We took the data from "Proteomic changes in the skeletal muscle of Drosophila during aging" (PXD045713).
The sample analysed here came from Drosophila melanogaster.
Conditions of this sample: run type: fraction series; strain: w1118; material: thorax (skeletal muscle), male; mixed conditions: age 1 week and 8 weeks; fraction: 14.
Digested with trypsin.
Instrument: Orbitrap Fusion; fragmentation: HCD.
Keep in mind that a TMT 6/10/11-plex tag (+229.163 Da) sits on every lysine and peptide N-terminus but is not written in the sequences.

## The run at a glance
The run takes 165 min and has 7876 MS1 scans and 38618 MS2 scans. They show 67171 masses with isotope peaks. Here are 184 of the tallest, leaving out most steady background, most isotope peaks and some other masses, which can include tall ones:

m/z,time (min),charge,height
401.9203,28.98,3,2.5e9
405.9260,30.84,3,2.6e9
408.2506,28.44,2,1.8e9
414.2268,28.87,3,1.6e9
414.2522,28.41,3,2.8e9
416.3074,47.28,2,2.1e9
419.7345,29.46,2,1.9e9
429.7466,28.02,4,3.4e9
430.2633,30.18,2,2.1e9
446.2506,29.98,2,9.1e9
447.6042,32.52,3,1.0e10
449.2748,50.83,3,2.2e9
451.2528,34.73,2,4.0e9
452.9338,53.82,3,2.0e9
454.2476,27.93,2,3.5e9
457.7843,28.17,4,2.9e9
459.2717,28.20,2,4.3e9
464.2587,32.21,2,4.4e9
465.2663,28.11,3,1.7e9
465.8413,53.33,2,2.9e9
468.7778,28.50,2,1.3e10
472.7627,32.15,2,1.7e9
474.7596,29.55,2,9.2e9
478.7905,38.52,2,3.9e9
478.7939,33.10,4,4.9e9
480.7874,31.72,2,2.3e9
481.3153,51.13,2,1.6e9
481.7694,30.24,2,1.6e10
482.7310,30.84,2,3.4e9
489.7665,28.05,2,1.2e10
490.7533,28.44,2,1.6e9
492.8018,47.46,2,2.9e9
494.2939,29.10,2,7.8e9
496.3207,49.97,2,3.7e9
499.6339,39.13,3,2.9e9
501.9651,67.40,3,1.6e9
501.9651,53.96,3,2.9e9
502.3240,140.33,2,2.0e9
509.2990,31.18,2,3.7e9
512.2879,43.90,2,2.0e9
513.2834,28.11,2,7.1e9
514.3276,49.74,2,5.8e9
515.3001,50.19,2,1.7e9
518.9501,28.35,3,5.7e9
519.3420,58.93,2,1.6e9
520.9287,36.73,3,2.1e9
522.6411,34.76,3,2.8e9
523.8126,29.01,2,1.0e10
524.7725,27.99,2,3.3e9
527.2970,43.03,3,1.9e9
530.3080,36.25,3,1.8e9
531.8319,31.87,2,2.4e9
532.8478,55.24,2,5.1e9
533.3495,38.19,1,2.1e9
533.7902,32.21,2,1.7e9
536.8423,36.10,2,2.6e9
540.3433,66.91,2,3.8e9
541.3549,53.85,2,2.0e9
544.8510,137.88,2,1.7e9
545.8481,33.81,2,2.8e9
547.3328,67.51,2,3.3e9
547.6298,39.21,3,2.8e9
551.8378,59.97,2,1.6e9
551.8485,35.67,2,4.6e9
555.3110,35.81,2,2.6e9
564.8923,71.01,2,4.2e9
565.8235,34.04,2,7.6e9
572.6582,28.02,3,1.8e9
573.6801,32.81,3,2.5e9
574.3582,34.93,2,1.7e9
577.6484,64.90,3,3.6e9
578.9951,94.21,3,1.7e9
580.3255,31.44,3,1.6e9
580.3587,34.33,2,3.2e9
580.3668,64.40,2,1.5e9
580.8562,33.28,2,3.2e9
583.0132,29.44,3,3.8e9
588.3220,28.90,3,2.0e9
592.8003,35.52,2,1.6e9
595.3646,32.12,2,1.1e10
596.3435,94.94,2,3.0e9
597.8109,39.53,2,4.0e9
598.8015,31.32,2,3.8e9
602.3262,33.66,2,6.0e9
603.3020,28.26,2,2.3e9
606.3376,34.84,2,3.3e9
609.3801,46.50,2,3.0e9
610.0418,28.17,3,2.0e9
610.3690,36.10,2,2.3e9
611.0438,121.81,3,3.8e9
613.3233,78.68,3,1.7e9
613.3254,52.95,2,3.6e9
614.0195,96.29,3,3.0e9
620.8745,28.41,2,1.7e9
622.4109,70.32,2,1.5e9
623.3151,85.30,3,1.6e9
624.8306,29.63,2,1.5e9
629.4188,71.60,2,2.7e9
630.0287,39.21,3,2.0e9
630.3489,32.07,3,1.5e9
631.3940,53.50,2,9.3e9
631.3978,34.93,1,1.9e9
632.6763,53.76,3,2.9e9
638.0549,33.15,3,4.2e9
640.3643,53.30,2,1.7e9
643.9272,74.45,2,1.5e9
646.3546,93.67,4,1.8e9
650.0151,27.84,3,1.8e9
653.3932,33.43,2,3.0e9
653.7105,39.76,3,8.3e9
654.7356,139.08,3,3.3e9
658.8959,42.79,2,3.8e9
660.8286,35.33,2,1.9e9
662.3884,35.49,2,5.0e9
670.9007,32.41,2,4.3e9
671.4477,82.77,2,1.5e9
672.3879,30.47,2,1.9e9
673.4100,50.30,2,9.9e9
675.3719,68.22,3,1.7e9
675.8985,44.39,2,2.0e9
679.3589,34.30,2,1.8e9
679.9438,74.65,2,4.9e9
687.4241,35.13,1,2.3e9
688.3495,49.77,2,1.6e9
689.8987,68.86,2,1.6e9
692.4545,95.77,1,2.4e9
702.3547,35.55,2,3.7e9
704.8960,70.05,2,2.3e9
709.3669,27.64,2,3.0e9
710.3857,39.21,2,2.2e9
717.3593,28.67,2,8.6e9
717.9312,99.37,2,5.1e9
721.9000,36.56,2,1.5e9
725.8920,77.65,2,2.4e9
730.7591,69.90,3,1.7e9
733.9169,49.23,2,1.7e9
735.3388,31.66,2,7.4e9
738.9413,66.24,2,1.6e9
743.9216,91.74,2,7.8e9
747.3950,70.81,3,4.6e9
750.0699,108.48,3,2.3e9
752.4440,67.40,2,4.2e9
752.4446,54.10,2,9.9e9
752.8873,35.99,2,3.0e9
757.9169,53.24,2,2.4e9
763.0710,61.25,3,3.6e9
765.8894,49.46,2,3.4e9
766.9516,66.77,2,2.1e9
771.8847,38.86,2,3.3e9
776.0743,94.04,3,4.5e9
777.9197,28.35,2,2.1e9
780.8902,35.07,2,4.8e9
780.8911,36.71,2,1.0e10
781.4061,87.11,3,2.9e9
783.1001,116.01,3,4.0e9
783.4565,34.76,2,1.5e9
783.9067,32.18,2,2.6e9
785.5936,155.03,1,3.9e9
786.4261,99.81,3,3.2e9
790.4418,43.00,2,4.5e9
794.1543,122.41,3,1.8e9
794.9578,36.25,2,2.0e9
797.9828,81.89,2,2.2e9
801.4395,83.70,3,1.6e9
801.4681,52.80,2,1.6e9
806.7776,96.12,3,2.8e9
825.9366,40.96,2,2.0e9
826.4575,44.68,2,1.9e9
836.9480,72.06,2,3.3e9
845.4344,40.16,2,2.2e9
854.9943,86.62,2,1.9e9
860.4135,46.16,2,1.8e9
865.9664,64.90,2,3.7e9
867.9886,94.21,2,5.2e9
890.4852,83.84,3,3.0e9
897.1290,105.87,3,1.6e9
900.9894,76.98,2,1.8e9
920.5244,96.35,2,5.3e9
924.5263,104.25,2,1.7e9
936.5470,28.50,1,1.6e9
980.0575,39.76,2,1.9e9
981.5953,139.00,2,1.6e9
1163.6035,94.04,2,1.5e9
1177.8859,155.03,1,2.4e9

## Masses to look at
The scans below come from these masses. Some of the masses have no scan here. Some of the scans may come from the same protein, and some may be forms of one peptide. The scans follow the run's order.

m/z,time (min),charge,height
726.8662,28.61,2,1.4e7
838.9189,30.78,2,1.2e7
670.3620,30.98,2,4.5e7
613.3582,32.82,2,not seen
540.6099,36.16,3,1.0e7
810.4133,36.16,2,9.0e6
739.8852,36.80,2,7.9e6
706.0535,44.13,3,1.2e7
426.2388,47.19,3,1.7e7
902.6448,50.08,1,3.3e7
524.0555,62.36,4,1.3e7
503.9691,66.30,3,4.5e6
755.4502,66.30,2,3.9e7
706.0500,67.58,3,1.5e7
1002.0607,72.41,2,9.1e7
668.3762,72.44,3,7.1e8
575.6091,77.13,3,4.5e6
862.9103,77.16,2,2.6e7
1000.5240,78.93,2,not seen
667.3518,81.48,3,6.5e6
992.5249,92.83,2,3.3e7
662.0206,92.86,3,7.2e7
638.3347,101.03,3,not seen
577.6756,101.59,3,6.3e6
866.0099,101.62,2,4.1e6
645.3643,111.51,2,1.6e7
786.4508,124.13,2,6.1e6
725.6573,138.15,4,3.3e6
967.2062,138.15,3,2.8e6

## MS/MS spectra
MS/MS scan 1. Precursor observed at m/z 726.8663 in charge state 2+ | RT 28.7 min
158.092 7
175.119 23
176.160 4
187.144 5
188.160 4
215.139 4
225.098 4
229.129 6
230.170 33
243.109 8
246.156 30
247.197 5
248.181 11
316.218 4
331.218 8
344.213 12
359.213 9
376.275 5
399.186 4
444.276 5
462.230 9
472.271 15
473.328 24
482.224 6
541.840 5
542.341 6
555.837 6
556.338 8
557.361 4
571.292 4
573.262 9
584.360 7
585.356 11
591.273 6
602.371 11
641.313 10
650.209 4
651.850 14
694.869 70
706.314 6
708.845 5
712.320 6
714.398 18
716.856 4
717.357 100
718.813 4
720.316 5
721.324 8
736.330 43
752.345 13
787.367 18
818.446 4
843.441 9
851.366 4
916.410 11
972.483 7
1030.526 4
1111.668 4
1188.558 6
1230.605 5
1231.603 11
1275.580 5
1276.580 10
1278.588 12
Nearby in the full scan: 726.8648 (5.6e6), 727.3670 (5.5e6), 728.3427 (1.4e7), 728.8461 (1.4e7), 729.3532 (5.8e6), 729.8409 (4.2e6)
Assignments: 376.275: y1 +K, 473.328: y2 +P, 602.371: y3 +E, 818.446: y5 +TD, 359.213: b1 +E, 851.366: b5, 584.360: y3-H2O, 1030.526: y7-CH4SO, 571.292: b3-CH4SO, 787.367: b5-CH4SO, 916.410: b6-CH4SO, 331.218: a1, 694.869: p-CH4SO++, 230.170: cleaved tag
Candidates, best first:
  EM[Oxidation]ETDEPK, secure, 99%
Protein: Heat shock protein 83 (Hsp83, P02828)

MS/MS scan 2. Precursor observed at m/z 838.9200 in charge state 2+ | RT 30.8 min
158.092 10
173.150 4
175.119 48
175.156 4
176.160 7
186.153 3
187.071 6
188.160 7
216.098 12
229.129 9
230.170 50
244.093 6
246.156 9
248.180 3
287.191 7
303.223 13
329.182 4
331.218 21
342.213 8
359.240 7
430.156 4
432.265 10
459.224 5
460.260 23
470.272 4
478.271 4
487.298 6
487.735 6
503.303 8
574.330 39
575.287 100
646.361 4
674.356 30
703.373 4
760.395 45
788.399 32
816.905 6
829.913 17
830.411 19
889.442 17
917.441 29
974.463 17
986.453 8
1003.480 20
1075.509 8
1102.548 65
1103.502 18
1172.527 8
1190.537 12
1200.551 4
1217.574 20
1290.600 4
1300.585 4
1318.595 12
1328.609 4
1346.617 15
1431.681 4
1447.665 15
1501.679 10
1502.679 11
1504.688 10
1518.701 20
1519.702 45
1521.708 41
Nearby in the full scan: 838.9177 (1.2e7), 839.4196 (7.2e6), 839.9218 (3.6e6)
Assignments: 175.119: y1 +R, 246.156: y2 +A, 359.240: y3 +L, 487.298: y4 +Q, 574.330: y5 +S, 703.373: y6 +E, 760.395: y7 +G, 889.442: y8 +E, 1003.480: y9 +N, 1102.548: y10 +V, 1217.574: y11 +D, 1346.617: y12 +E, 331.218: b1 +T, 460.260: b2 +E, 575.287: b3 +D, 674.356: b4 +V, 788.399: b5 +N, 917.441: b6 +E, 974.463: b7 +G, 1103.502: b8 +E, 1190.537: b9 +S, 1318.595: b10 +Q, 1431.681: b11 +L, 158.092: y1-NH3, 229.129: y2-NH3, 342.213: y3-NH3, 470.272: y4-NH3, 986.453: y9-NH3, 1200.551: y11-NH3, 1328.609: y12-H2O, 1172.527: b9-H2O, 1300.585: b10-H2O, 303.223: a1, 432.265: a2, 646.361: a4, 1075.509: a8, 1290.600: a10, 829.913: p-H2O++, 830.411: p-NH3++, 187.071: int. EG, 216.098: int. SQ, 244.093: int. NE, 329.182: int. SQL, 430.156: int. NEGE, 230.170: cleaved tag
Candidates, best first:
  TEDVNEGESQLAR, secure, 99%
Protein: LD37241p (slif, Q9VNP7)

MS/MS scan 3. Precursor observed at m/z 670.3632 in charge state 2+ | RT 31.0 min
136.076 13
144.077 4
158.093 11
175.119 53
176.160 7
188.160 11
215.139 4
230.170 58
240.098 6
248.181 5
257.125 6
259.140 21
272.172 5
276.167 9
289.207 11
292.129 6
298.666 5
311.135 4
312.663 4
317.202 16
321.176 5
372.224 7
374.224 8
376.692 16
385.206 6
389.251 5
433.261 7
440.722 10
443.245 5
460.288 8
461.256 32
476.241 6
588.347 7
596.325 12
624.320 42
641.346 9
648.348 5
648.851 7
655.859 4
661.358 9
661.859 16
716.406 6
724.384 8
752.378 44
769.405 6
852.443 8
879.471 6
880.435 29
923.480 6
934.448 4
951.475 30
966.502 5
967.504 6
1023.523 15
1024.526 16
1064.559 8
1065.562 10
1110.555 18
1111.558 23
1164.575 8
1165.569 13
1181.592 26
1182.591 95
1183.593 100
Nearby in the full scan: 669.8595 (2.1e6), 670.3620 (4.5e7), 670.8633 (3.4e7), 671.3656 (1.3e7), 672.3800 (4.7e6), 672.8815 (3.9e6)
Assignments: 175.119: y1 +R, 276.167: y2 +T, 389.251: y3 +L, 460.288: y4 +A, 588.347: y5 +Q, 716.406: y6 +Q, 879.471: y7 +Y, 966.502: y8 +S, 1023.523: y9 +G, 317.202: b1 +S, 374.224: b2 +G, 461.256: b3 +S, 624.320: b4 +Y, 752.378: b5 +Q, 880.435: b6 +Q, 951.475: b7 +A, 1064.559: b8 +L, 158.093: y1-NH3, 259.140: y2-NH3, 372.224: y3-NH3, 443.245: b3-H2O, 934.448: b7-NH3, 289.207: a1, 433.261: a3, 596.325: a4, 724.384: a5, 852.443: a6, 923.480: a7, 661.358: p-H2O++, 215.139: int. LT, 257.125: int. QQ, 292.129: int. YQ, 136.076: immonium Y, 230.170: cleaved tag, 967.504: y8 isotope, 1024.526: y9 isotope, 1065.562: b8 isotope
Candidates, best first:
  SGSYQQALTR, secure, 99%
Protein: Serpin, putative (Spn43Ab, Q9U5W8)

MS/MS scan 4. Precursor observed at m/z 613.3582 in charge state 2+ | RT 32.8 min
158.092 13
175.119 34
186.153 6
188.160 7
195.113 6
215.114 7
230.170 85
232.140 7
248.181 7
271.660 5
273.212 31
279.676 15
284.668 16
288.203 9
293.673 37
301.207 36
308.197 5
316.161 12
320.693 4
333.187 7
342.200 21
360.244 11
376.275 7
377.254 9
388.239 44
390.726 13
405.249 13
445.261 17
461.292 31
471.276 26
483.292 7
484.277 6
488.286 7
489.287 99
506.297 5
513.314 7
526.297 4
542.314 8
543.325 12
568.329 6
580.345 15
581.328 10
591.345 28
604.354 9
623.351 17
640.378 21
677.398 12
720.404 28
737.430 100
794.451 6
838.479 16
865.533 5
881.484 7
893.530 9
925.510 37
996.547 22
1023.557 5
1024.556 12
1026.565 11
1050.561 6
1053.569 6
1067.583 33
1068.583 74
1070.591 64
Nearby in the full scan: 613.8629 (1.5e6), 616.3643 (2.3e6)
Assignments: 175.119: y1 +R, 232.140: y2 +G, 333.187: y3 +T, 543.325: y5 +PI, 640.378: y6 +P, 320.693: y6++, 737.430: y7 +P, 838.479: y8 +T, 925.510: y9 +S, 301.207: b1 +A, 388.239: b2 +S, 489.287: b3 +T, 893.530: b7, 158.092: y1-NH3, 215.114: y2-NH3, 316.161: y3-NH3, 526.297: y5-NH3, 623.351: y6-NH3, 720.404: y7-NH3, 471.276: b3-H2O, 568.329: b4-H2O, 273.212: a1, 360.244: a2, 461.292: a3, 865.533: a7, 604.354: p-H2O++, 195.113: int. PP, 308.197: int. PPI, 405.249: int. PPPI, 506.297: int. PPPIT, 230.170: cleaved tag
Candidates, best first:
  ASTPPPITGR, secure, 99%
Protein: Eukaryotic translation initiation factor 4 gamma 2 (dNAT1, Q5KTT4)

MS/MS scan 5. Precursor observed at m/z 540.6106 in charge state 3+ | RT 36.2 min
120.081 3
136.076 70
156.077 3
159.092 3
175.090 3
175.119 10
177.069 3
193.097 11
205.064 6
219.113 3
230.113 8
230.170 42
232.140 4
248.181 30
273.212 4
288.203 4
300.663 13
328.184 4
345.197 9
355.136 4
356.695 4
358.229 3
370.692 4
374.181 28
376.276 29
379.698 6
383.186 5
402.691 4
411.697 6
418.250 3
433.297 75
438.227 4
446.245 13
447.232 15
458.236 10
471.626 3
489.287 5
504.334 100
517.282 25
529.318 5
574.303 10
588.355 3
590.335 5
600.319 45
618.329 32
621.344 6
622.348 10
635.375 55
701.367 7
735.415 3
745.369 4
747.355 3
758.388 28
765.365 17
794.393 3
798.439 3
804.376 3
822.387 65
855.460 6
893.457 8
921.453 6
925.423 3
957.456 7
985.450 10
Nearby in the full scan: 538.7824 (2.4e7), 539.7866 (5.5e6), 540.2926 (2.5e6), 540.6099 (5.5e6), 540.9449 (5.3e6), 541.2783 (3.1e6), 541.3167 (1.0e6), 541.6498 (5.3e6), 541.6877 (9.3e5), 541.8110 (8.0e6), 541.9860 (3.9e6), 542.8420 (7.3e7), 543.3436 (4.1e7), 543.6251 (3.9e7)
Assignments: 376.276: y1 +K, 433.297: y2 +G, 504.334: y3 +A, 635.375: y4 +M, 798.439: y5 +Y, 855.460: y6 +G, 345.197: b1 +D, 446.245: b2 +T, 517.282: b3 +A, 618.329: b4 +T, 765.365: b5 +M[Oxidation], 822.387: b6 +G, 985.450: b7 +Y, 600.319: b4-H2O, 701.367: b5-CH4SO, 747.355: b5-H2O, 758.388: b6-CH4SO, 804.376: b6-H2O, 921.453: b7-CH4SO, 418.250: a2, 489.287: a3, 590.335: a4, 794.393: a6, 957.456: a7, 177.069: int. M[Oxidation]G-CO, 205.064: int. M[Oxidation]G, 136.076: immonium Y, 230.170: cleaved tag
Candidates, best first:
  DTATM[Oxidation]GYMAGK, secure, 99%
Protein: Heat shock protein 83 (Hsp83, P02828)

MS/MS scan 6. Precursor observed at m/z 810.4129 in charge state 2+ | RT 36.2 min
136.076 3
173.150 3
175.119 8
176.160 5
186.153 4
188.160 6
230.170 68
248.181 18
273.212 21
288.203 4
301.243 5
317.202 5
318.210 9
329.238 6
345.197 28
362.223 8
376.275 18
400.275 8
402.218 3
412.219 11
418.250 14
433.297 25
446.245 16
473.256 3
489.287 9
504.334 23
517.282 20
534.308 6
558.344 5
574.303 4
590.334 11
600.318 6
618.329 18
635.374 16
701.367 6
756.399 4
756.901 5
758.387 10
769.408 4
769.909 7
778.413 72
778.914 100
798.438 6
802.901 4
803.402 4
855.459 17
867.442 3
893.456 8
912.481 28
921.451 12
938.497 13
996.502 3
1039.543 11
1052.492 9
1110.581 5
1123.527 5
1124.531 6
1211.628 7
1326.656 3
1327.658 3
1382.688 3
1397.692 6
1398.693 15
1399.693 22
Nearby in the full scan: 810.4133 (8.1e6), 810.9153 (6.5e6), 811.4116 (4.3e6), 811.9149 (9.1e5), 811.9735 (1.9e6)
Same neutral mass as scan 5, at another charge and at about the same time. Recurring here: scan 5's b3, b4, y1, y2, y3, y4, y5 and y6.
Assignments: 376.275: y1 +K, 433.297: y2 +G, 504.334: y3 +A, 635.374: y4 +M, 798.438: y5 +Y, 855.459: y6 +G, 345.197: b1 +D, 446.245: b2 +T, 517.282: b3 +A, 618.329: b4 +T, 938.497: y7-CH4SO, 1039.543: y8-CH4SO, 1110.581: y9-CH4SO, 1211.628: y10-CH4SO, 600.318: b4-H2O, 701.367: b5-CH4SO, 758.387: b6-CH4SO, 921.451: b7-CH4SO, 1052.492: b8-CH4SO, 1123.527: b9-CH4SO, 317.202: a1, 418.250: a2, 489.287: a3, 590.334: a4, 778.413: p-CH4SO++, 136.076: immonium Y, 230.170: cleaved tag, 778.914: p-CH4SO++ isotope, 1124.531: b9-CH4SO isotope
Candidates, best first:
  DTATM[Oxidation]GYMAGK, secure, 99%
Protein: Heat shock protein 83 (Hsp83, P02828)

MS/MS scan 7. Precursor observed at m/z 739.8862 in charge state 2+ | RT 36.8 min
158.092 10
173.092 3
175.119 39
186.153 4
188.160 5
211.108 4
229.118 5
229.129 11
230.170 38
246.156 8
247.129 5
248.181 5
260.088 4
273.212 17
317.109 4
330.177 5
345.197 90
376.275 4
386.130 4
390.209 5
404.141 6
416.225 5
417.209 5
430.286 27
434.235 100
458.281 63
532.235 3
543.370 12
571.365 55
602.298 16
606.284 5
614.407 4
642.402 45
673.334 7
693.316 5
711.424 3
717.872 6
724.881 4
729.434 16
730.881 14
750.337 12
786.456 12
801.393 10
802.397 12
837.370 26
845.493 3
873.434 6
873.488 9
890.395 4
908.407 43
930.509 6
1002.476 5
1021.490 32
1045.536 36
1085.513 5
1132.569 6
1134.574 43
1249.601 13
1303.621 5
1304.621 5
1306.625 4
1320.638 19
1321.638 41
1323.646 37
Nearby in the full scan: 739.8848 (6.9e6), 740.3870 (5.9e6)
Assignments: 175.119: y1 +R, 246.156: y2 +A, 434.235: y4 +ST, 606.284: y6 +GD, 693.316: y7 +S, 750.337: y8 +G, 837.370: y9 +S, 908.407: y10 +A, 1021.490: y11 +L, 1134.574: y12 +L, 345.197: b1 +D, 458.281: b2 +L, 571.365: b3 +L, 642.402: b4 +A, 729.434: b5 +S, 786.456: b6 +G, 873.488: b7 +S, 930.509: b8 +G, 1045.536: b9 +D, 1132.569: b10 +S, 158.092: y1-NH3, 229.129: y2-NH3, 330.177: y3-NH3, 416.225: y4-H2O, 417.209: y4-NH3, 532.235: y5-NH3, 890.395: y10-H2O, 711.424: b5-H2O, 430.286: a2, 543.370: a3, 614.407: a4, 845.493: a7, 730.881: p-H2O++, 173.092: int. TA, 260.088: int. SGD, 317.109: int. GSGD, 230.170: cleaved tag
Candidates, best first:
  DLLASGSGDSTAR, secure, 99%
Protein: F-box-like/WD repeat-containing protein ebi (ebi, Q95RJ9)

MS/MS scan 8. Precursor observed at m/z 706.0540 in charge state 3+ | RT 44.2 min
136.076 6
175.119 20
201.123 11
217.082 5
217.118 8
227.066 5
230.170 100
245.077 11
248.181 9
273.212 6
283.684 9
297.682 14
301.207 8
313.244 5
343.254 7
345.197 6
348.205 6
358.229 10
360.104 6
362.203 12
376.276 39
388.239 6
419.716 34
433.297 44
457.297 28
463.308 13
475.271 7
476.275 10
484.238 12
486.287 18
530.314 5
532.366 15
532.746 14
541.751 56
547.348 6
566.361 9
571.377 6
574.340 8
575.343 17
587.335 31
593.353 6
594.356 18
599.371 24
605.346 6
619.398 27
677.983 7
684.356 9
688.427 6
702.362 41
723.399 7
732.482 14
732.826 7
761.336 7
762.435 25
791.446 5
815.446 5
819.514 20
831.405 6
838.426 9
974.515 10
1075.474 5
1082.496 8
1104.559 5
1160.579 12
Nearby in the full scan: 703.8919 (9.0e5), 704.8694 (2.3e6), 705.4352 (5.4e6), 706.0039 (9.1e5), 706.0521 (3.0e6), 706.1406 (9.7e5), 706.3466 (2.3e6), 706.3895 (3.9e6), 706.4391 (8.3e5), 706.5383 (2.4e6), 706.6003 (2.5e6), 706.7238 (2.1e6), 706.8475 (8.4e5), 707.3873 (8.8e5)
Assignments: 376.276: y1 +K, 532.366: y3 +GV, 619.398: y4 +S, 732.482: y5 +L, 819.514: y6 +S, 358.229: b1 +Q, 486.287: b2 +Q, 599.371: b3 +I, 762.435: b4 +Y, 974.515: b6 +PD, 1160.579: b8 +EG, 571.377: a3, 136.076: immonium Y, 230.170: cleaved tag
Candidates, best first:
  QQIYPDEGHSLSGVK, secure, 98%
Protein: Venom dipeptidyl peptidase 4 (Dpp10, X2J9P4)

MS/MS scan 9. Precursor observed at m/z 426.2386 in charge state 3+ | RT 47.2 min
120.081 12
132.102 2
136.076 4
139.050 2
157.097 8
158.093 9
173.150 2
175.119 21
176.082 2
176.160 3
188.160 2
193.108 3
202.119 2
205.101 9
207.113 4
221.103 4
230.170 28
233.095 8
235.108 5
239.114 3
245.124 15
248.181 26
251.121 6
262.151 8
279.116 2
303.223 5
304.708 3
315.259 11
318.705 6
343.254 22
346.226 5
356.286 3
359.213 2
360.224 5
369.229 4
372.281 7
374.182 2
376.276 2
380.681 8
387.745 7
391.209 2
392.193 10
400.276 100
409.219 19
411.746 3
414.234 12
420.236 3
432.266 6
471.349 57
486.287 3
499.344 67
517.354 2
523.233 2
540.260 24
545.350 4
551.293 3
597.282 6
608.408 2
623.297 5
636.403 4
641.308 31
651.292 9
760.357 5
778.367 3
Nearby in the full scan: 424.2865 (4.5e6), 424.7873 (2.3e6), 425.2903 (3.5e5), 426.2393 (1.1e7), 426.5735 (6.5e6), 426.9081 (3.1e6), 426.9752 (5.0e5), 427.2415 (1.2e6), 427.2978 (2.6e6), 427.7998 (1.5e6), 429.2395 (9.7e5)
Assignments: 175.119: y1 +R, 262.151: y2 +S, 409.219: y3 +F, 540.260: y4 +M, 641.308: y5 +T, 778.367: y6 +H, 343.254: b1 +L, 400.276: b2 +G, 499.344: b3 +V, 636.403: b4 +H, 318.705: b4++, 369.229: b5++ +T, 158.093: y1-NH3, 245.124: y2-NH3, 391.209: y3-H2O, 392.193: y3-NH3, 523.233: y4-NH3, 623.297: y5-H2O, 760.357: y6-H2O, 380.681: y6-H2O++, 360.224: b5-H2O++, 315.259: a1, 372.281: a2, 471.349: a3, 608.408: a4, 420.236: p-H2O+++, 157.097: int. GV, 205.101: int. TM-CO, 207.113: int. FS-CO, 221.103: int. HT-H2O, 233.095: int. TM, 235.108: int. FS, 239.114: int. HT, 251.121: int. MF-CO, 279.116: int. MF, 120.081: immonium F, 230.170: cleaved tag
Candidates, best first:
  LGVHTMFSR, secure, 99%
Protein: Serpin, putative (Spn43Ab, Q9U5W8)

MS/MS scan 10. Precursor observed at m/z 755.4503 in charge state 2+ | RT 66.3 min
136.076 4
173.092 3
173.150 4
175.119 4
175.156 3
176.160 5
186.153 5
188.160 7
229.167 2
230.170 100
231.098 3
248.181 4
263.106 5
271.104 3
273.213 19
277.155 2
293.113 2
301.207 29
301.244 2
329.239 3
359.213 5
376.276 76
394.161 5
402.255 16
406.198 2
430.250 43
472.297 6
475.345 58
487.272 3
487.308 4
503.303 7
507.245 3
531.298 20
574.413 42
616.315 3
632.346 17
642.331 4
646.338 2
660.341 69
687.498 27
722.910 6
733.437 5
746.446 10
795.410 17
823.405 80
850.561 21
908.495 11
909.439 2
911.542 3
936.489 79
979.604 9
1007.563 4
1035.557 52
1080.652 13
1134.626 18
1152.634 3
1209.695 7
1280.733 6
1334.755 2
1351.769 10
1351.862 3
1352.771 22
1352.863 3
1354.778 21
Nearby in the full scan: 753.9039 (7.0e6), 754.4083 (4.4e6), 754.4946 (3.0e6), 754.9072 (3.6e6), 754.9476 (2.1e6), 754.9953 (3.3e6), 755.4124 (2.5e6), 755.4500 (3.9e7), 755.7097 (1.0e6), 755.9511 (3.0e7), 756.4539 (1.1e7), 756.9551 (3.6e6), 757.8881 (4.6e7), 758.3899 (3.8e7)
Assignments: 376.276: y1 +K, 475.345: y2 +V, 574.413: y3 +V, 687.498: y4 +L, 850.561: y5 +Y, 979.604: y6 +E, 1080.652: y7 +T, 1209.695: y8 +E, 301.207: b1 +A, 430.250: b2 +E, 531.298: b3 +T, 660.341: b4 +E, 823.405: b5 +Y, 936.489: b6 +L, 1035.557: b7 +V, 1134.626: b8 +V, 642.331: b4-H2O, 273.213: a1, 402.255: a2, 503.303: a3, 632.346: a4, 795.410: a5, 908.495: a6, 1007.563: a7, 746.446: p-H2O++, 231.098: int. ET, 277.155: int. YL, 293.113: int. EY, 394.161: int. TEY, 406.198: int. EYL, 507.245: int. TEYL, 136.076: immonium Y, 230.170: cleaved tag
Candidates, best first:
  AETEYLVVK, secure, 99%
Protein: Insulator binding factor 2 (Ibf2, Q9VHG6)

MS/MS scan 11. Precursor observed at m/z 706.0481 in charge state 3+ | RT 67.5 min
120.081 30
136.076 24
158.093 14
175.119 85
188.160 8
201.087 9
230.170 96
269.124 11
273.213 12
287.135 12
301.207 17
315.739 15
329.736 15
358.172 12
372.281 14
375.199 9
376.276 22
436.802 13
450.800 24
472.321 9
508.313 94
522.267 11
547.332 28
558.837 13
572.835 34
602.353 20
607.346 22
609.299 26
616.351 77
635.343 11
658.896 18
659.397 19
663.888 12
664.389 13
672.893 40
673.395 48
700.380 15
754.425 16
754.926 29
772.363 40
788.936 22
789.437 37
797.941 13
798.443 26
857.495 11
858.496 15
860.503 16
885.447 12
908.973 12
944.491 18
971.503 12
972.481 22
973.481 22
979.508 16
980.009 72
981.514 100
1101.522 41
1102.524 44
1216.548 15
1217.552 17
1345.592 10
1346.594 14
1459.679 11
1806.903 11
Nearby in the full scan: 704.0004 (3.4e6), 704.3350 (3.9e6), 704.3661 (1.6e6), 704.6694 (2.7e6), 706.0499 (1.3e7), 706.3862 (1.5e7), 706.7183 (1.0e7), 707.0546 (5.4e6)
Assignments: 175.119: y1 +R, 375.199: y3 +AE, 522.267: y4 +F, 609.299: y5 +S, 772.363: y6 +Y, 885.447: y7 +I, 972.481: y8 +S, 1101.522: y9 +E, 1216.548: y10 +D, 1345.592: y11 +E, 301.207: b1 +A, 329.736: b2++ +K, 450.800: b4++ +LE, 508.313: b5++ +D, 572.835: b6++ +E, 616.351: b7++ +S, 672.893: b8++ +I, 754.425: b9++ +Y, 797.941: b10++ +S, 158.093: y1-NH3, 287.135: y2-NH3, 358.172: y3-NH3, 607.346: b7-H2O++, 663.888: b8-H2O++, 788.936: b10-H2O++, 273.213: a1, 700.380: p-NH3+++, 201.087: int. AE, 120.081: immonium F, 136.076: immonium Y, 230.170: cleaved tag, 664.389: b8-H2O++ isotope, 673.395: b8++ isotope, 754.926: b9++ isotope, 789.437: b10-H2O++ isotope, 973.481: y8 isotope, 1102.524: y9 isotope, 1217.552: y10 isotope, 1346.594: y11 isotope
Candidates, best first:
  AKLEDESIYSFAER, secure, 99%
Protein: Protoporphyrinogen oxidase (Ppox, Q9U8D0)

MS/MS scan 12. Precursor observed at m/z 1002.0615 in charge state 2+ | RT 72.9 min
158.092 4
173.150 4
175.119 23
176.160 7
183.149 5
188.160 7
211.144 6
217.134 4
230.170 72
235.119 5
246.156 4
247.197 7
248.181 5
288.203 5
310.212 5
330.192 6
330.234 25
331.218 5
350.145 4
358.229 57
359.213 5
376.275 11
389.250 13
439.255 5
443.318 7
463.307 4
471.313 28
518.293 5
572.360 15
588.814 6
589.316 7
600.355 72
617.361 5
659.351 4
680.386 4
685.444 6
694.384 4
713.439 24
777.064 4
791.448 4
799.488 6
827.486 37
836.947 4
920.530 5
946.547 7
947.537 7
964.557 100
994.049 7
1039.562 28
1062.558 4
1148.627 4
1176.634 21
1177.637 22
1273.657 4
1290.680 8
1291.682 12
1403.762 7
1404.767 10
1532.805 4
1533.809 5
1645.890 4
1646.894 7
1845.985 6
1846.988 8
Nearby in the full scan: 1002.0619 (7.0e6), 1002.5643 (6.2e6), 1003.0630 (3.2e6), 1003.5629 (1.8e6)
Assignments: 175.119: y1 +R, 288.203: y2 +L, 389.250: y3 +T, 518.293: y4 +E, 617.361: y5 +V, 964.557: y8 +HPI, 1290.680: y11 +NPD, 1403.762: y12 +I, 1532.805: y13 +E, 1645.890: y14 +L, 358.229: b1 +Q, 471.313: b2 +L, 600.355: b3 +E, 713.439: b4 +I, 827.486: b5 +N, 1039.562: b7 +PD, 588.814: b8++ +H, 158.092: y1-NH3, 946.547: y8-H2O, 947.537: y8-NH3, 1062.558: y9-NH3, 330.234: a1, 443.318: a2, 572.360: a3, 685.444: a4, 799.488: a5, 183.149: int. PI-CO, 211.144: int. PI, 235.119: int. HP, 310.212: int. PIV, 350.145: int. PDH, 439.255: int. PIVE, 659.351: int. PDHPIV, 230.170: cleaved tag, 589.316: b8++ isotope, 1291.682: y11 isotope, 1404.767: y12 isotope, 1533.809: y13 isotope, 1646.894: y14 isotope
Candidates, best first:
  QLEINPDHPIVETLR, secure, 99%
Protein: Heat shock protein 83 (Hsp83, P02828)

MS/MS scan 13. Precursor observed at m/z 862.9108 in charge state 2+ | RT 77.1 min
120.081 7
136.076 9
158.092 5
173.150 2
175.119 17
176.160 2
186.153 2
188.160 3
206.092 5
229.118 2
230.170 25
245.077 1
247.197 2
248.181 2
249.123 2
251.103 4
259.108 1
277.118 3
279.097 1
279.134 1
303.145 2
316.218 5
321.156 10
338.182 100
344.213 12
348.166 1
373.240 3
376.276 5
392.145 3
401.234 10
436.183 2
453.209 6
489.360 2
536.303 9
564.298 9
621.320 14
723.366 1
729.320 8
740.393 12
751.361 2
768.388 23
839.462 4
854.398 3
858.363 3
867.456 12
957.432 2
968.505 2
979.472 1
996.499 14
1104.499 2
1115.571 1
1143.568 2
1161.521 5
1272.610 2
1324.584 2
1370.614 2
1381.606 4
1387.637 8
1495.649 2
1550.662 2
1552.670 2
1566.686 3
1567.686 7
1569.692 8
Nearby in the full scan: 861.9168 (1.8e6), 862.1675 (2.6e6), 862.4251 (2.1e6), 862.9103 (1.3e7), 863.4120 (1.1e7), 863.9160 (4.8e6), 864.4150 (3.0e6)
Assignments: 175.119: y1 +R, 338.182: y2 +Y, 453.209: y3 +D, 729.320: y5 +FE, 858.363: y6 +E, 957.432: y7 +V, 1104.499: y8 +F, 1161.521: y9 +G, 1324.584: y10 +Y, 1381.606: y11 +G, 344.213: b1 +N, 401.234: b2 +G, 564.298: b3 +Y, 621.320: b4 +G, 768.388: b5 +F, 867.456: b6 +V, 996.499: b7 +E, 1143.568: b8 +F, 1272.610: b9 +E, 1387.637: b10 +D, 158.092: y1-NH3, 321.156: y2-NH3, 436.183: y3-NH3, 751.361: b5-NH3, 979.472: b7-NH3, 1370.614: b10-NH3, 316.218: a1, 373.240: a2, 536.303: a3, 740.393: a5, 839.462: a6, 968.505: a7, 1115.571: a8, 854.398: p-NH3++, 229.118: int. VE, 245.077: int. ED, 249.123: int. EF-CO, 251.103: int. DY-CO, 259.108: int. EF-H2O, 277.118: int. EF, 279.097: int. DY, 392.145: int. FED, 120.081: immonium F, 136.076: immonium Y, 230.170: cleaved tag
Candidates, best first:
  NGYGFVEFEDYR, secure, 99%
Protein: Serine-arginine protein 55 (B52, P26686)

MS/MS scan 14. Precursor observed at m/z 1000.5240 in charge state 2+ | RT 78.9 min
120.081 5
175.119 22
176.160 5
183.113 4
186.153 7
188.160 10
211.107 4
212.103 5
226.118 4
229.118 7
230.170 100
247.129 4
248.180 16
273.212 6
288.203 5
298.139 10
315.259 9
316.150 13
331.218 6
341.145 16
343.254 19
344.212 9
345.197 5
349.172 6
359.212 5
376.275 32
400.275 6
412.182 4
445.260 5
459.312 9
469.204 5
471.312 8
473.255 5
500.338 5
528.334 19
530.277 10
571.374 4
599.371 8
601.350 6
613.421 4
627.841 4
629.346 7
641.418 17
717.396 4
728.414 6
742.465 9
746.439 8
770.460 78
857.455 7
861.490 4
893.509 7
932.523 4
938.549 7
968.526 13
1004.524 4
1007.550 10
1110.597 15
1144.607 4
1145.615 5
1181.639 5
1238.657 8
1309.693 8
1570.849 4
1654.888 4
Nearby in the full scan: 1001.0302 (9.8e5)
Assignments: 376.275: y1 +K, 344.212: b1 +N, 473.255: b2 +E, 530.277: b3 +G, 629.346: b4 +V, 728.414: b5 +V, 857.455: b6 +E, 1004.524: b7 +F, 459.312: y2-CH4SO, 861.490: y6-CH4SO, 932.523: y7-CH4SO, 445.260: a2, 601.350: a4, 968.526: p-CH4SO++, 120.081: immonium F, 230.170: cleaved tag
Candidates, best first:
  NEGVVEFASLSDM[Oxidation]K, probable, 90%
Protein: Serine-arginine protein 55 (B52, P26686)

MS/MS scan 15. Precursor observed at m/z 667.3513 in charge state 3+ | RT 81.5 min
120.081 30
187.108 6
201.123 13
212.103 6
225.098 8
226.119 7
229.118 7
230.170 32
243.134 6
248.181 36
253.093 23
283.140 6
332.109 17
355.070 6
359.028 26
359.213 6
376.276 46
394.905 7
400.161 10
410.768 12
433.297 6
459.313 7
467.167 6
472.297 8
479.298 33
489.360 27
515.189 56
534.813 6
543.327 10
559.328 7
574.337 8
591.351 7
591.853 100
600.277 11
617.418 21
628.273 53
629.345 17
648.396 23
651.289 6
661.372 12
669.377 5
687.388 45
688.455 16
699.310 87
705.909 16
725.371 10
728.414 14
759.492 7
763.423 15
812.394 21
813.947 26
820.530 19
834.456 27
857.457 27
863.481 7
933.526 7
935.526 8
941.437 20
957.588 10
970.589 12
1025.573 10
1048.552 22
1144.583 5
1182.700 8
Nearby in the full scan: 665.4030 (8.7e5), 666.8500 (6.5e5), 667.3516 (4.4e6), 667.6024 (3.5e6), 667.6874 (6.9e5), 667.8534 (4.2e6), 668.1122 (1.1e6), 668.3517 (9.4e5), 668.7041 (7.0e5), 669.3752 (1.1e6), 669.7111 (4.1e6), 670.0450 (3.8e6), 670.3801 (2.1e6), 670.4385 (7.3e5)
The same neutral mass as scan 14, at another charge, but 3 min later. Recurring here: that scan's b4, b5, b6 and y1.
Assignments: 376.276: y1 +K, 725.371: y4 +SDM[Oxidation], 629.345: b4, 728.414: b5 +V, 857.457: b6 +E, 459.313: y2-CH4SO, 574.337: y3-CH4SO, 661.372: y4-CH4SO, 1144.583: b9-H2O, 120.081: immonium F, 230.170: cleaved tag
Candidates, best first:
  NEGVVEFASLSDM[Oxidation]K, probable, 90%
Protein: Serine-arginine protein 55 (B52, P26686)

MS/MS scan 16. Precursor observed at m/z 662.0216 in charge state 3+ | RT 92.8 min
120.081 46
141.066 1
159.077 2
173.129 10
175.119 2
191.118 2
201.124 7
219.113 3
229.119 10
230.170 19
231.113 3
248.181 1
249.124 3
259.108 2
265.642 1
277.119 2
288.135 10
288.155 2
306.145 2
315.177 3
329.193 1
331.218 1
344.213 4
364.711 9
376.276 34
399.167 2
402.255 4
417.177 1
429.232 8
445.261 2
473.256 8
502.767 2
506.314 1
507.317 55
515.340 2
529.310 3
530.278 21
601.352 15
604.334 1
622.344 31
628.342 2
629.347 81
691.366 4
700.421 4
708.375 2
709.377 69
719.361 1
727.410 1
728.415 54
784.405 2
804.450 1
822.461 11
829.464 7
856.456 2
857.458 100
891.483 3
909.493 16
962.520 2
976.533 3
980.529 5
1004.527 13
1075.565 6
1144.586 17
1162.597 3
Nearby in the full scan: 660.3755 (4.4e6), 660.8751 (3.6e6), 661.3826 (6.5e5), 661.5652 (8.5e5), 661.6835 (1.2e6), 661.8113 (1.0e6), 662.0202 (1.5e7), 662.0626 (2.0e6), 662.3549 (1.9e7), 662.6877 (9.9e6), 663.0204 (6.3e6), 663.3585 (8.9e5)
Relative to scan 15, the neutral mass is about 15.99 Da lighter. Recurring here: scan 15's b4, b5, b6 and y1. Moved by the same mass: scan 15's y4 to 709.377.
Assignments: 376.276: y1 +K, 507.317: y2 +M, 622.344: y3 +D, 709.377: y4 +S, 822.461: y5 +L, 909.493: y6 +S, 980.529: y7 +A, 344.213: b1 +N, 473.256: b2 +E, 530.278: b3 +G, 629.347: b4 +V, 728.415: b5 +V, 857.458: b6 +E, 1004.527: b7 +F, 1075.565: b8 +A, 1162.597: b9 +S, 604.334: y3-H2O, 691.366: y4-H2O, 804.450: y5-H2O, 891.483: y6-H2O, 962.520: y7-H2O, 1144.586: b9-H2O, 445.261: a2, 601.352: a4, 700.421: a5, 829.464: a6, 976.533: a7, 141.066: int. AS-H2O, 159.077: int. AS, 173.129: int. SL-CO, 191.118: int. FA-CO, 201.124: int. SL, 219.113: int. FA, 229.119: int. VE, 249.124: int. EF-CO, 259.108: int. EF-H2O, 277.119: int. EF, 288.135: int. FAS-H2O, 288.155: int. SLS, 306.145: int. FAS, 120.081: immonium F, 230.170: cleaved tag
Candidates, best first:
  NEGVVEFASLSDMK, secure, 99%
Protein: Serine-arginine protein 55 (B52, P26686)

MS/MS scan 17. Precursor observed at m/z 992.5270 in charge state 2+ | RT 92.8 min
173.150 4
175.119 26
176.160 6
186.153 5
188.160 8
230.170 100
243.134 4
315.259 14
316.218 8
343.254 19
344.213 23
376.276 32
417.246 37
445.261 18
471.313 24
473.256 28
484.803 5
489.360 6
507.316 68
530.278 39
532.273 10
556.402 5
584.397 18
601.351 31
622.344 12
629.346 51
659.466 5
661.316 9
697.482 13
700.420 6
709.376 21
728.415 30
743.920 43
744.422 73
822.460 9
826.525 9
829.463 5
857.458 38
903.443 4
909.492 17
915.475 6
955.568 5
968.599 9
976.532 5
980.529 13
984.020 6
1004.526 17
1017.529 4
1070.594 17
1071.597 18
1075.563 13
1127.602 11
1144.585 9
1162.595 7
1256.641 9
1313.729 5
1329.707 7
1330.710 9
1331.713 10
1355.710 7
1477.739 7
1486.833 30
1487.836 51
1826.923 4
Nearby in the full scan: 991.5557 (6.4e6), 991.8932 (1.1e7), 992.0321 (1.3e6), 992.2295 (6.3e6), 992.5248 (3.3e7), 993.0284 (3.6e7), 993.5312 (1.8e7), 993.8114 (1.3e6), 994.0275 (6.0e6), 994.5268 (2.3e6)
The same neutral mass as scan 16, in a different charge state and at about the same time. The peaks in common include that scan's b9, y1, y2, y3, y4, y5, y6 and y7.
Assignments: 376.276: y1 +K, 507.316: y2 +M, 622.344: y3 +D, 709.376: y4 +S, 822.460: y5 +L, 909.492: y6 +S, 980.529: y7 +A, 1127.602: y8 +F, 1256.641: y9 +E, 1355.710: y10 +V, 344.213: b1 +N, 473.256: b2 +E, 530.278: b3 +G, 629.346: b4 +V, 728.415: b5 +V, 857.458: b6 +E, 1004.526: b7 +F, 1075.563: b8 +A, 1162.595: b9 +S, 1477.739: b12 +LSD, 1144.585: b9-H2O, 316.218: a1, 445.261: a2, 601.351: a4, 700.420: a5, 829.463: a6, 976.532: a7, 984.020: p-NH3++, 230.170: cleaved tag
Candidates, best first:
  NEGVVEFASLSDMK, secure, 99%
Protein: Serine-arginine protein 55 (B52, P26686)

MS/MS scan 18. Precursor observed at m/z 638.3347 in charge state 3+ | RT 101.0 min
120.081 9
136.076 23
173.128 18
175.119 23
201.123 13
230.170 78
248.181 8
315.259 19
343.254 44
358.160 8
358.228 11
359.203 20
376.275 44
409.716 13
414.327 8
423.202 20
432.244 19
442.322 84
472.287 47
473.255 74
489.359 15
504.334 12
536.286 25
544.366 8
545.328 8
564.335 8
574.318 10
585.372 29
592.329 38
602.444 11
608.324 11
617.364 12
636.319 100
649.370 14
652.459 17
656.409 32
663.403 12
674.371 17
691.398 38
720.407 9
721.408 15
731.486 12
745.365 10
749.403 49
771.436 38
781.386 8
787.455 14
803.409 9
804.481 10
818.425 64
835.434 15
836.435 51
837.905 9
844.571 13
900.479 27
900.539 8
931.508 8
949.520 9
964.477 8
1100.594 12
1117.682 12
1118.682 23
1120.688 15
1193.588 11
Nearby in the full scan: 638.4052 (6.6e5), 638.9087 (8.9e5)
Assignments: 175.119: y1 +R, 423.202: y3 +TM[Oxidation], 536.286: y4 +L, 649.370: y5 +L, 720.407: y6 +A, 835.434: y7 +D, 964.477: y8 +E, 358.228: b1 +Q, 473.255: b2 +D, 636.319: b3 +Y, 749.403: b4 +I, 836.435: b5 +S, 949.520: b6 +L, 1193.588: b8 +ED, 359.203: y3-CH4SO, 472.287: y4-CH4SO, 585.372: y5-CH4SO, 656.409: y6-CH4SO, 771.436: y7-CH4SO, 900.479: y8-CH4SO, 1100.594: y10-CH4SO, 818.425: b5-H2O, 931.508: b6-H2O, 608.324: a3, 721.408: a4, 358.160: int. LED, 136.076: immonium Y, 230.170: cleaved tag
Candidates, best first:
  QDYISLEDALLTM[Oxidation]R, secure, 99%
Protein: LD10016p (Dmel\CG2004, Q9W3C3)

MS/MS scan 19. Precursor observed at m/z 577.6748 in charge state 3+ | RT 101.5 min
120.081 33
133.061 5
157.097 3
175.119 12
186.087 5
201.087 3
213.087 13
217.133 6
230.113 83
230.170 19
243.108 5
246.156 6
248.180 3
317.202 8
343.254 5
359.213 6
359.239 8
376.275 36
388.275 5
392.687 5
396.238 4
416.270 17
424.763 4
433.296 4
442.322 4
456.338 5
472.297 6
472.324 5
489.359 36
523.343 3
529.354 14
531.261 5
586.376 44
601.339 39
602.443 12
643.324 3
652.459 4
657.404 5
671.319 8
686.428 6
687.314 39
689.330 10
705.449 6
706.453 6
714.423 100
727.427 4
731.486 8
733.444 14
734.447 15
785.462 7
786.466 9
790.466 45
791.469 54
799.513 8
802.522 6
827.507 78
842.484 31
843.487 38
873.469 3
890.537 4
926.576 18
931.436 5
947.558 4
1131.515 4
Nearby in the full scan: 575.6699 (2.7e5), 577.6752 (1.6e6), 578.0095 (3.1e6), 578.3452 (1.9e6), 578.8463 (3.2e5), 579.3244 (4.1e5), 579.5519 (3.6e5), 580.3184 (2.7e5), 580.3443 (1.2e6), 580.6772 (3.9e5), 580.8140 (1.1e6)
Assignments: 175.119: y1 +R, 246.156: y2 +A, 359.239: y3 +L, 472.324: y4 +I, 657.404: y6 +AN, 714.423: y7 +G, 785.462: y8 +A, 842.484: y9 +G, 317.202: b1 +S, 416.270: b2 +V, 529.354: b3 +I, 586.376: b4 +G, 733.444: b5 +F, 790.466: b6 +G, 388.275: a2, 705.449: a5, 186.087: int. GAG, 243.108: int. GAN, 120.081: immonium F, 230.170: cleaved tag
Candidates, best first:
  SVIGFGVGAGANILAR, secure, 99%
Protein: GH02495p (MESK2, Q8T0V2)

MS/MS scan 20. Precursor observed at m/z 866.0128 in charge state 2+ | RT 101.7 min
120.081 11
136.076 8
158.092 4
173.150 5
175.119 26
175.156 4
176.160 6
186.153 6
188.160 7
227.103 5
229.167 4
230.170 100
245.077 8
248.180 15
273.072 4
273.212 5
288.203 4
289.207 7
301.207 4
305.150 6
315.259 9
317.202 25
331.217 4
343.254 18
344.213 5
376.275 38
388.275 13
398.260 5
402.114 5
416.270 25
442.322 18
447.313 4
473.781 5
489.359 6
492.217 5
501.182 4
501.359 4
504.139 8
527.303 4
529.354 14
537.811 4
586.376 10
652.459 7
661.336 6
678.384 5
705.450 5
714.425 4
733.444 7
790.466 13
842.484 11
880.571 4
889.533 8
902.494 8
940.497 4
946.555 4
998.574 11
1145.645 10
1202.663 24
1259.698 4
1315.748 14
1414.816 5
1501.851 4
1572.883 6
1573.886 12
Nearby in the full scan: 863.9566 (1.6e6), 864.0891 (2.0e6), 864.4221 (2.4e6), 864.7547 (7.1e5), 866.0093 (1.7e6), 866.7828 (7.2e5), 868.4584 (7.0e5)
The same neutral mass as scan 19, in a different charge state and at about the same time. Shared peaks include scan 19's b2, b3, b4, b5, b6, y1, y7 and y9.
Assignments: 175.119: y1 +R, 714.425: y7, 842.484: y9 +GA, 998.574: y11 +GV, 1202.663: y13 +GF, 1315.748: y14 +I, 1414.816: y15 +V, 317.202: b1 +S, 416.270: b2 +V, 529.354: b3 +I, 586.376: b4 +G, 733.444: b5 +F, 790.466: b6 +G, 889.533: b7 +V, 946.555: b8 +G, 1145.645: b11 +AGA, 1259.698: b12 +N, 158.092: y1-NH3, 398.260: b2-H2O, 289.207: a1, 388.275: a2, 501.359: a3, 705.450: a5, 120.081: immonium F, 230.170: cleaved tag
Candidates, best first:
  SVIGFGVGAGANILAR, secure, 99%
Protein: GH02495p (MESK2, Q8T0V2)

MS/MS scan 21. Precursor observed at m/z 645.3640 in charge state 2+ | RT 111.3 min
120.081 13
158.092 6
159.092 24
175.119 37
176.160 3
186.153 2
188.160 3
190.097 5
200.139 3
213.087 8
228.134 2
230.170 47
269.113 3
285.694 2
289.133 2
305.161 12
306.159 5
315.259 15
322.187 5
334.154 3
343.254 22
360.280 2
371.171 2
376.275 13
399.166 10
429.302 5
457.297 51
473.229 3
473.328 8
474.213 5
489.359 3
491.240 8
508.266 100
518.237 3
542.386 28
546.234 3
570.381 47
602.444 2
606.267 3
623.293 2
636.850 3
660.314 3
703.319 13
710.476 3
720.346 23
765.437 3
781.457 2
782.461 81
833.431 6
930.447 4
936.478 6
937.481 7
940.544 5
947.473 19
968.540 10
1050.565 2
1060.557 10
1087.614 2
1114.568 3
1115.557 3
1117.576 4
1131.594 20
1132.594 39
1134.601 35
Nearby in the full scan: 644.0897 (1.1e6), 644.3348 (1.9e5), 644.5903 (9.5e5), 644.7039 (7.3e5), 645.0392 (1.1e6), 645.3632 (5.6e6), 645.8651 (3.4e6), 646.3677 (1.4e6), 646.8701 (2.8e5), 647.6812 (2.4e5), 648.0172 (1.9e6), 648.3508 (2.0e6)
Assignments: 175.119: y1 +R, 322.187: y2 +F, 508.266: y3 +W, 623.293: y4 +D, 720.346: y5 +P, 833.431: y6 +I, 947.473: y7 +N, 343.254: b1 +L, 457.297: b2 +N, 570.381: b3 +I, 782.461: b5 +PD, 968.540: b6 +W, 158.092: y1-NH3, 305.161: y2-NH3, 491.240: y3-NH3, 606.267: y4-NH3, 703.319: y5-NH3, 930.447: y7-NH3, 765.437: b5-NH3, 315.259: a1, 429.302: a2, 542.386: a3, 940.544: a6, 636.850: p-NH3++, 200.139: int. NI-CO, 213.087: int. PD, 228.134: int. NI, 306.159: int. WF-CO, 334.154: int. WF, 399.166: int. PDW, 546.234: int. PDWF, 120.081: immonium F, 159.092: immonium W, 230.170: cleaved tag
Candidates, best first:
  LNIPDWFR, secure, 99%
Protein: Uncharacterized protein, isoform K (CG6448, M9PDE6)

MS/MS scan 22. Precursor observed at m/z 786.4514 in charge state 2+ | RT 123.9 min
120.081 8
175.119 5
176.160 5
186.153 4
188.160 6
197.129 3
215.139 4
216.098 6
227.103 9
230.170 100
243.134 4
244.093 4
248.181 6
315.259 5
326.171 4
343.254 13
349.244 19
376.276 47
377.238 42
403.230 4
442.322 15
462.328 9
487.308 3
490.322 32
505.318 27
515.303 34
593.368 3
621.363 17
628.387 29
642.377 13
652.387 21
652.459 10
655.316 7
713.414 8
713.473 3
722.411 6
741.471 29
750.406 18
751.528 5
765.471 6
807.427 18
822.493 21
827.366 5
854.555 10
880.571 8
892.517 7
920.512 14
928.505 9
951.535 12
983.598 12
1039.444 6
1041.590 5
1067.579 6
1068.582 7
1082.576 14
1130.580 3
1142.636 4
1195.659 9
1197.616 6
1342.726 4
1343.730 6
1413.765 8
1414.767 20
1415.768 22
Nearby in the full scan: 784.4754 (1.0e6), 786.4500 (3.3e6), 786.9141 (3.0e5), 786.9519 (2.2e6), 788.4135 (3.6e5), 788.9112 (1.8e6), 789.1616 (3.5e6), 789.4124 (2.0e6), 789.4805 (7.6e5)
Assignments: 376.276: y1 +K, 505.318: y2 +E, 652.387: y3 +F, 765.471: y4 +L, 822.493: y5 +G, 951.535: y6 +E, 1082.576: y7 +M, 1195.659: y8 +L, 377.238: b1 +F, 490.322: b2 +L, 621.363: b3 +M, 750.406: b4 +E, 807.427: b5 +G, 920.512: b6 +L, 1067.579: b7 +F, 487.308: y2-H2O, 349.244: a1, 462.328: a2, 593.368: a3, 722.411: a4, 892.517: a6, 120.081: immonium F, 230.170: cleaved tag, 1068.582: b7 isotope
Candidates, best first:
  FLMEGLFEK, secure, 99%
Protein: Protoporphyrinogen oxidase (Ppox, Q9U8D0)

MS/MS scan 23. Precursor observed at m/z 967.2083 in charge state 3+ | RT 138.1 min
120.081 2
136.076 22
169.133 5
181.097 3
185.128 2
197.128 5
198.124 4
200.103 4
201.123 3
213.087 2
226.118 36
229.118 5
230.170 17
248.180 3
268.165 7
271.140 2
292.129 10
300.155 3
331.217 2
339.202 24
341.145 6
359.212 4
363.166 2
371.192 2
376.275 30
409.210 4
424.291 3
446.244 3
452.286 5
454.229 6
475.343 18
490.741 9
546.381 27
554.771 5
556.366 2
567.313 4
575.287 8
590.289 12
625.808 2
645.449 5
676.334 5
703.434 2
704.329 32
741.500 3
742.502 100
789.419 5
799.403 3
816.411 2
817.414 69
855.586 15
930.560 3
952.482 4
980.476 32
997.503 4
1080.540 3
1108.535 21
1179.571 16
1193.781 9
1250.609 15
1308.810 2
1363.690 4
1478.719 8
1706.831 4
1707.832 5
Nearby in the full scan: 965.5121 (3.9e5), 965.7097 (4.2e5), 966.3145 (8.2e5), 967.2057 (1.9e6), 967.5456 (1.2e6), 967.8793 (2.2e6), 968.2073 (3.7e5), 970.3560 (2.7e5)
Assignments: 376.275: y1 +K, 475.343: y2 +V, 546.381: y3 +A, 645.449: y4 +V, 742.502: y5 +P, 855.586: y6 +L, 1193.781: y9 +PQL, 1308.810: y10 +D, 359.212: b1 +E, 446.244: b2 +S, 575.287: b3 +E, 704.329: b4 +E, 817.414: b5 +L, 980.476: b6 +Y, 1108.535: b7 +Q, 1179.571: b8 +A, 1250.609: b9 +A, 1363.690: b10 +I, 1478.719: b11 +D, 1706.831: b13 +ID, 799.403: b5-H2O, 331.217: a1, 676.334: a4, 789.419: a5, 952.482: a6, 1080.540: a7, 169.133: int. PV-CO, 185.128: int. AI, 197.128: int. PV, 198.124: int. PQ-CO, 200.103: int. QA, 201.123: int. ID-CO, 213.087: int. DP, 226.118: int. PQ, 229.118: int. ID, 268.165: int. PVA, 271.140: int. QAA, 292.129: int. YQ, 300.155: int. AID, 339.202: int. PQL, 341.145: int. DPQ, 363.166: int. YQA, 371.192: int. AAID, 452.286: int. PQLL, 454.229: int. IDPQ, 136.076: immonium Y, 230.170: cleaved tag, 1707.832: b13 isotope
Candidates, best first:
  ESEELYQAAIDIDPQLLPVAVK, secure, 99%
Protein: Large ribosomal subunit protein mL40 (mRpL40, Q9VGP7)

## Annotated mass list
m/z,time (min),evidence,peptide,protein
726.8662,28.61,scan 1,EM[Oxidation]ETDEPK,Hsp83
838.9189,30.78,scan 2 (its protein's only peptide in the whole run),TEDVNEGESQLAR,slif (rests on one peptide)
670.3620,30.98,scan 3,SGSYQQALTR,Spn43Ab
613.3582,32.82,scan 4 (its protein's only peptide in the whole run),ASTPPPITGR,dNAT1 (rests on one peptide)
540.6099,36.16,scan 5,DTATM[Oxidation]GYMAGK,Hsp83
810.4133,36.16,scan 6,DTATM[Oxidation]GYMAGK,Hsp83
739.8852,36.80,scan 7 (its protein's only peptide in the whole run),DLLASGSGDSTAR,ebi (rests on one peptide)
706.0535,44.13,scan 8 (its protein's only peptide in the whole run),QQIYPDEGHSLSGVK,Dpp10 (rests on one peptide)
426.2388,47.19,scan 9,LGVHTMFSR,Spn43Ab
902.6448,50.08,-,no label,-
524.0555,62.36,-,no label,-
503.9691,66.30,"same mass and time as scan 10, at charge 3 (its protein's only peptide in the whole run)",AETEYLVVK,Ibf2 (rests on one peptide)
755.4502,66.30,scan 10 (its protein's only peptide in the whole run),AETEYLVVK,Ibf2 (rests on one peptide)
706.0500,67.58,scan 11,AKLEDESIYSFAER,Ppox
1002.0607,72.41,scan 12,QLEINPDHPIVETLR,Hsp83
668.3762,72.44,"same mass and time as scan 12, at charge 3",QLEINPDHPIVETLR,Hsp83
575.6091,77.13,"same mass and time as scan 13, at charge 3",NGYGFVEFEDYR,B52
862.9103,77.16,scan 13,NGYGFVEFEDYR,B52
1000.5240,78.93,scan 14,NEGVVEFASLSDM[Oxidation]K,B52
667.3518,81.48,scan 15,NEGVVEFASLSDM[Oxidation]K,B52
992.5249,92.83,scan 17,NEGVVEFASLSDMK,B52
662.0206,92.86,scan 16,NEGVVEFASLSDMK,B52
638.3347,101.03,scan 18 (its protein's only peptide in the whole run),QDYISLEDALLTM[Oxidation]R,LD10016p (Q9W3C3) (rests on one peptide)
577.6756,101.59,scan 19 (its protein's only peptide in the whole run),SVIGFGVGAGANILAR,MESK2 (rests on one peptide)
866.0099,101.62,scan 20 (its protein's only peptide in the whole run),SVIGFGVGAGANILAR,MESK2 (rests on one peptide)
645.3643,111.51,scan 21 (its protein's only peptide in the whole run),LNIPDWFR,"Uncharacterized protein, isoform K (M9PDE6) (rests on one peptide)"
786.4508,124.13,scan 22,FLMEGLFEK,Ppox
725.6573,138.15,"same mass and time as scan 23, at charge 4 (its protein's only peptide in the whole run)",ESEELYQAAIDIDPQLLPVAVK,mRpL40 (rests on one peptide)
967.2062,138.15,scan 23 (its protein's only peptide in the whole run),ESEELYQAAIDIDPQLLPVAVK,mRpL40 (rests on one peptide)

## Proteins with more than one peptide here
- Scans 1, 5, 6 and 12: 3 peptides of Heat shock protein 83 (Hsp83, P02828). These scans cover residues 235-242, 606-616 and 618-632 of its 717 residues.
- Scans 3 and 9: 2 peptides of Serpin, putative (Spn43Ab, Q9U5W8). These scans cover residues 93-102 and 306-314 of its 393 residues.
- Scans 11 and 22: 2 peptides of Protoporphyrinogen oxidase (Ppox, Q9U8D0). These scans cover residues 137-150 and 180-188 of its 475 residues.
- Scans 13, 14, 15, 16 and 17: 2 peptides of Serine-arginine protein 55 (B52, P26686). These scans cover residues 37-48 and 157-170 of its 376 residues.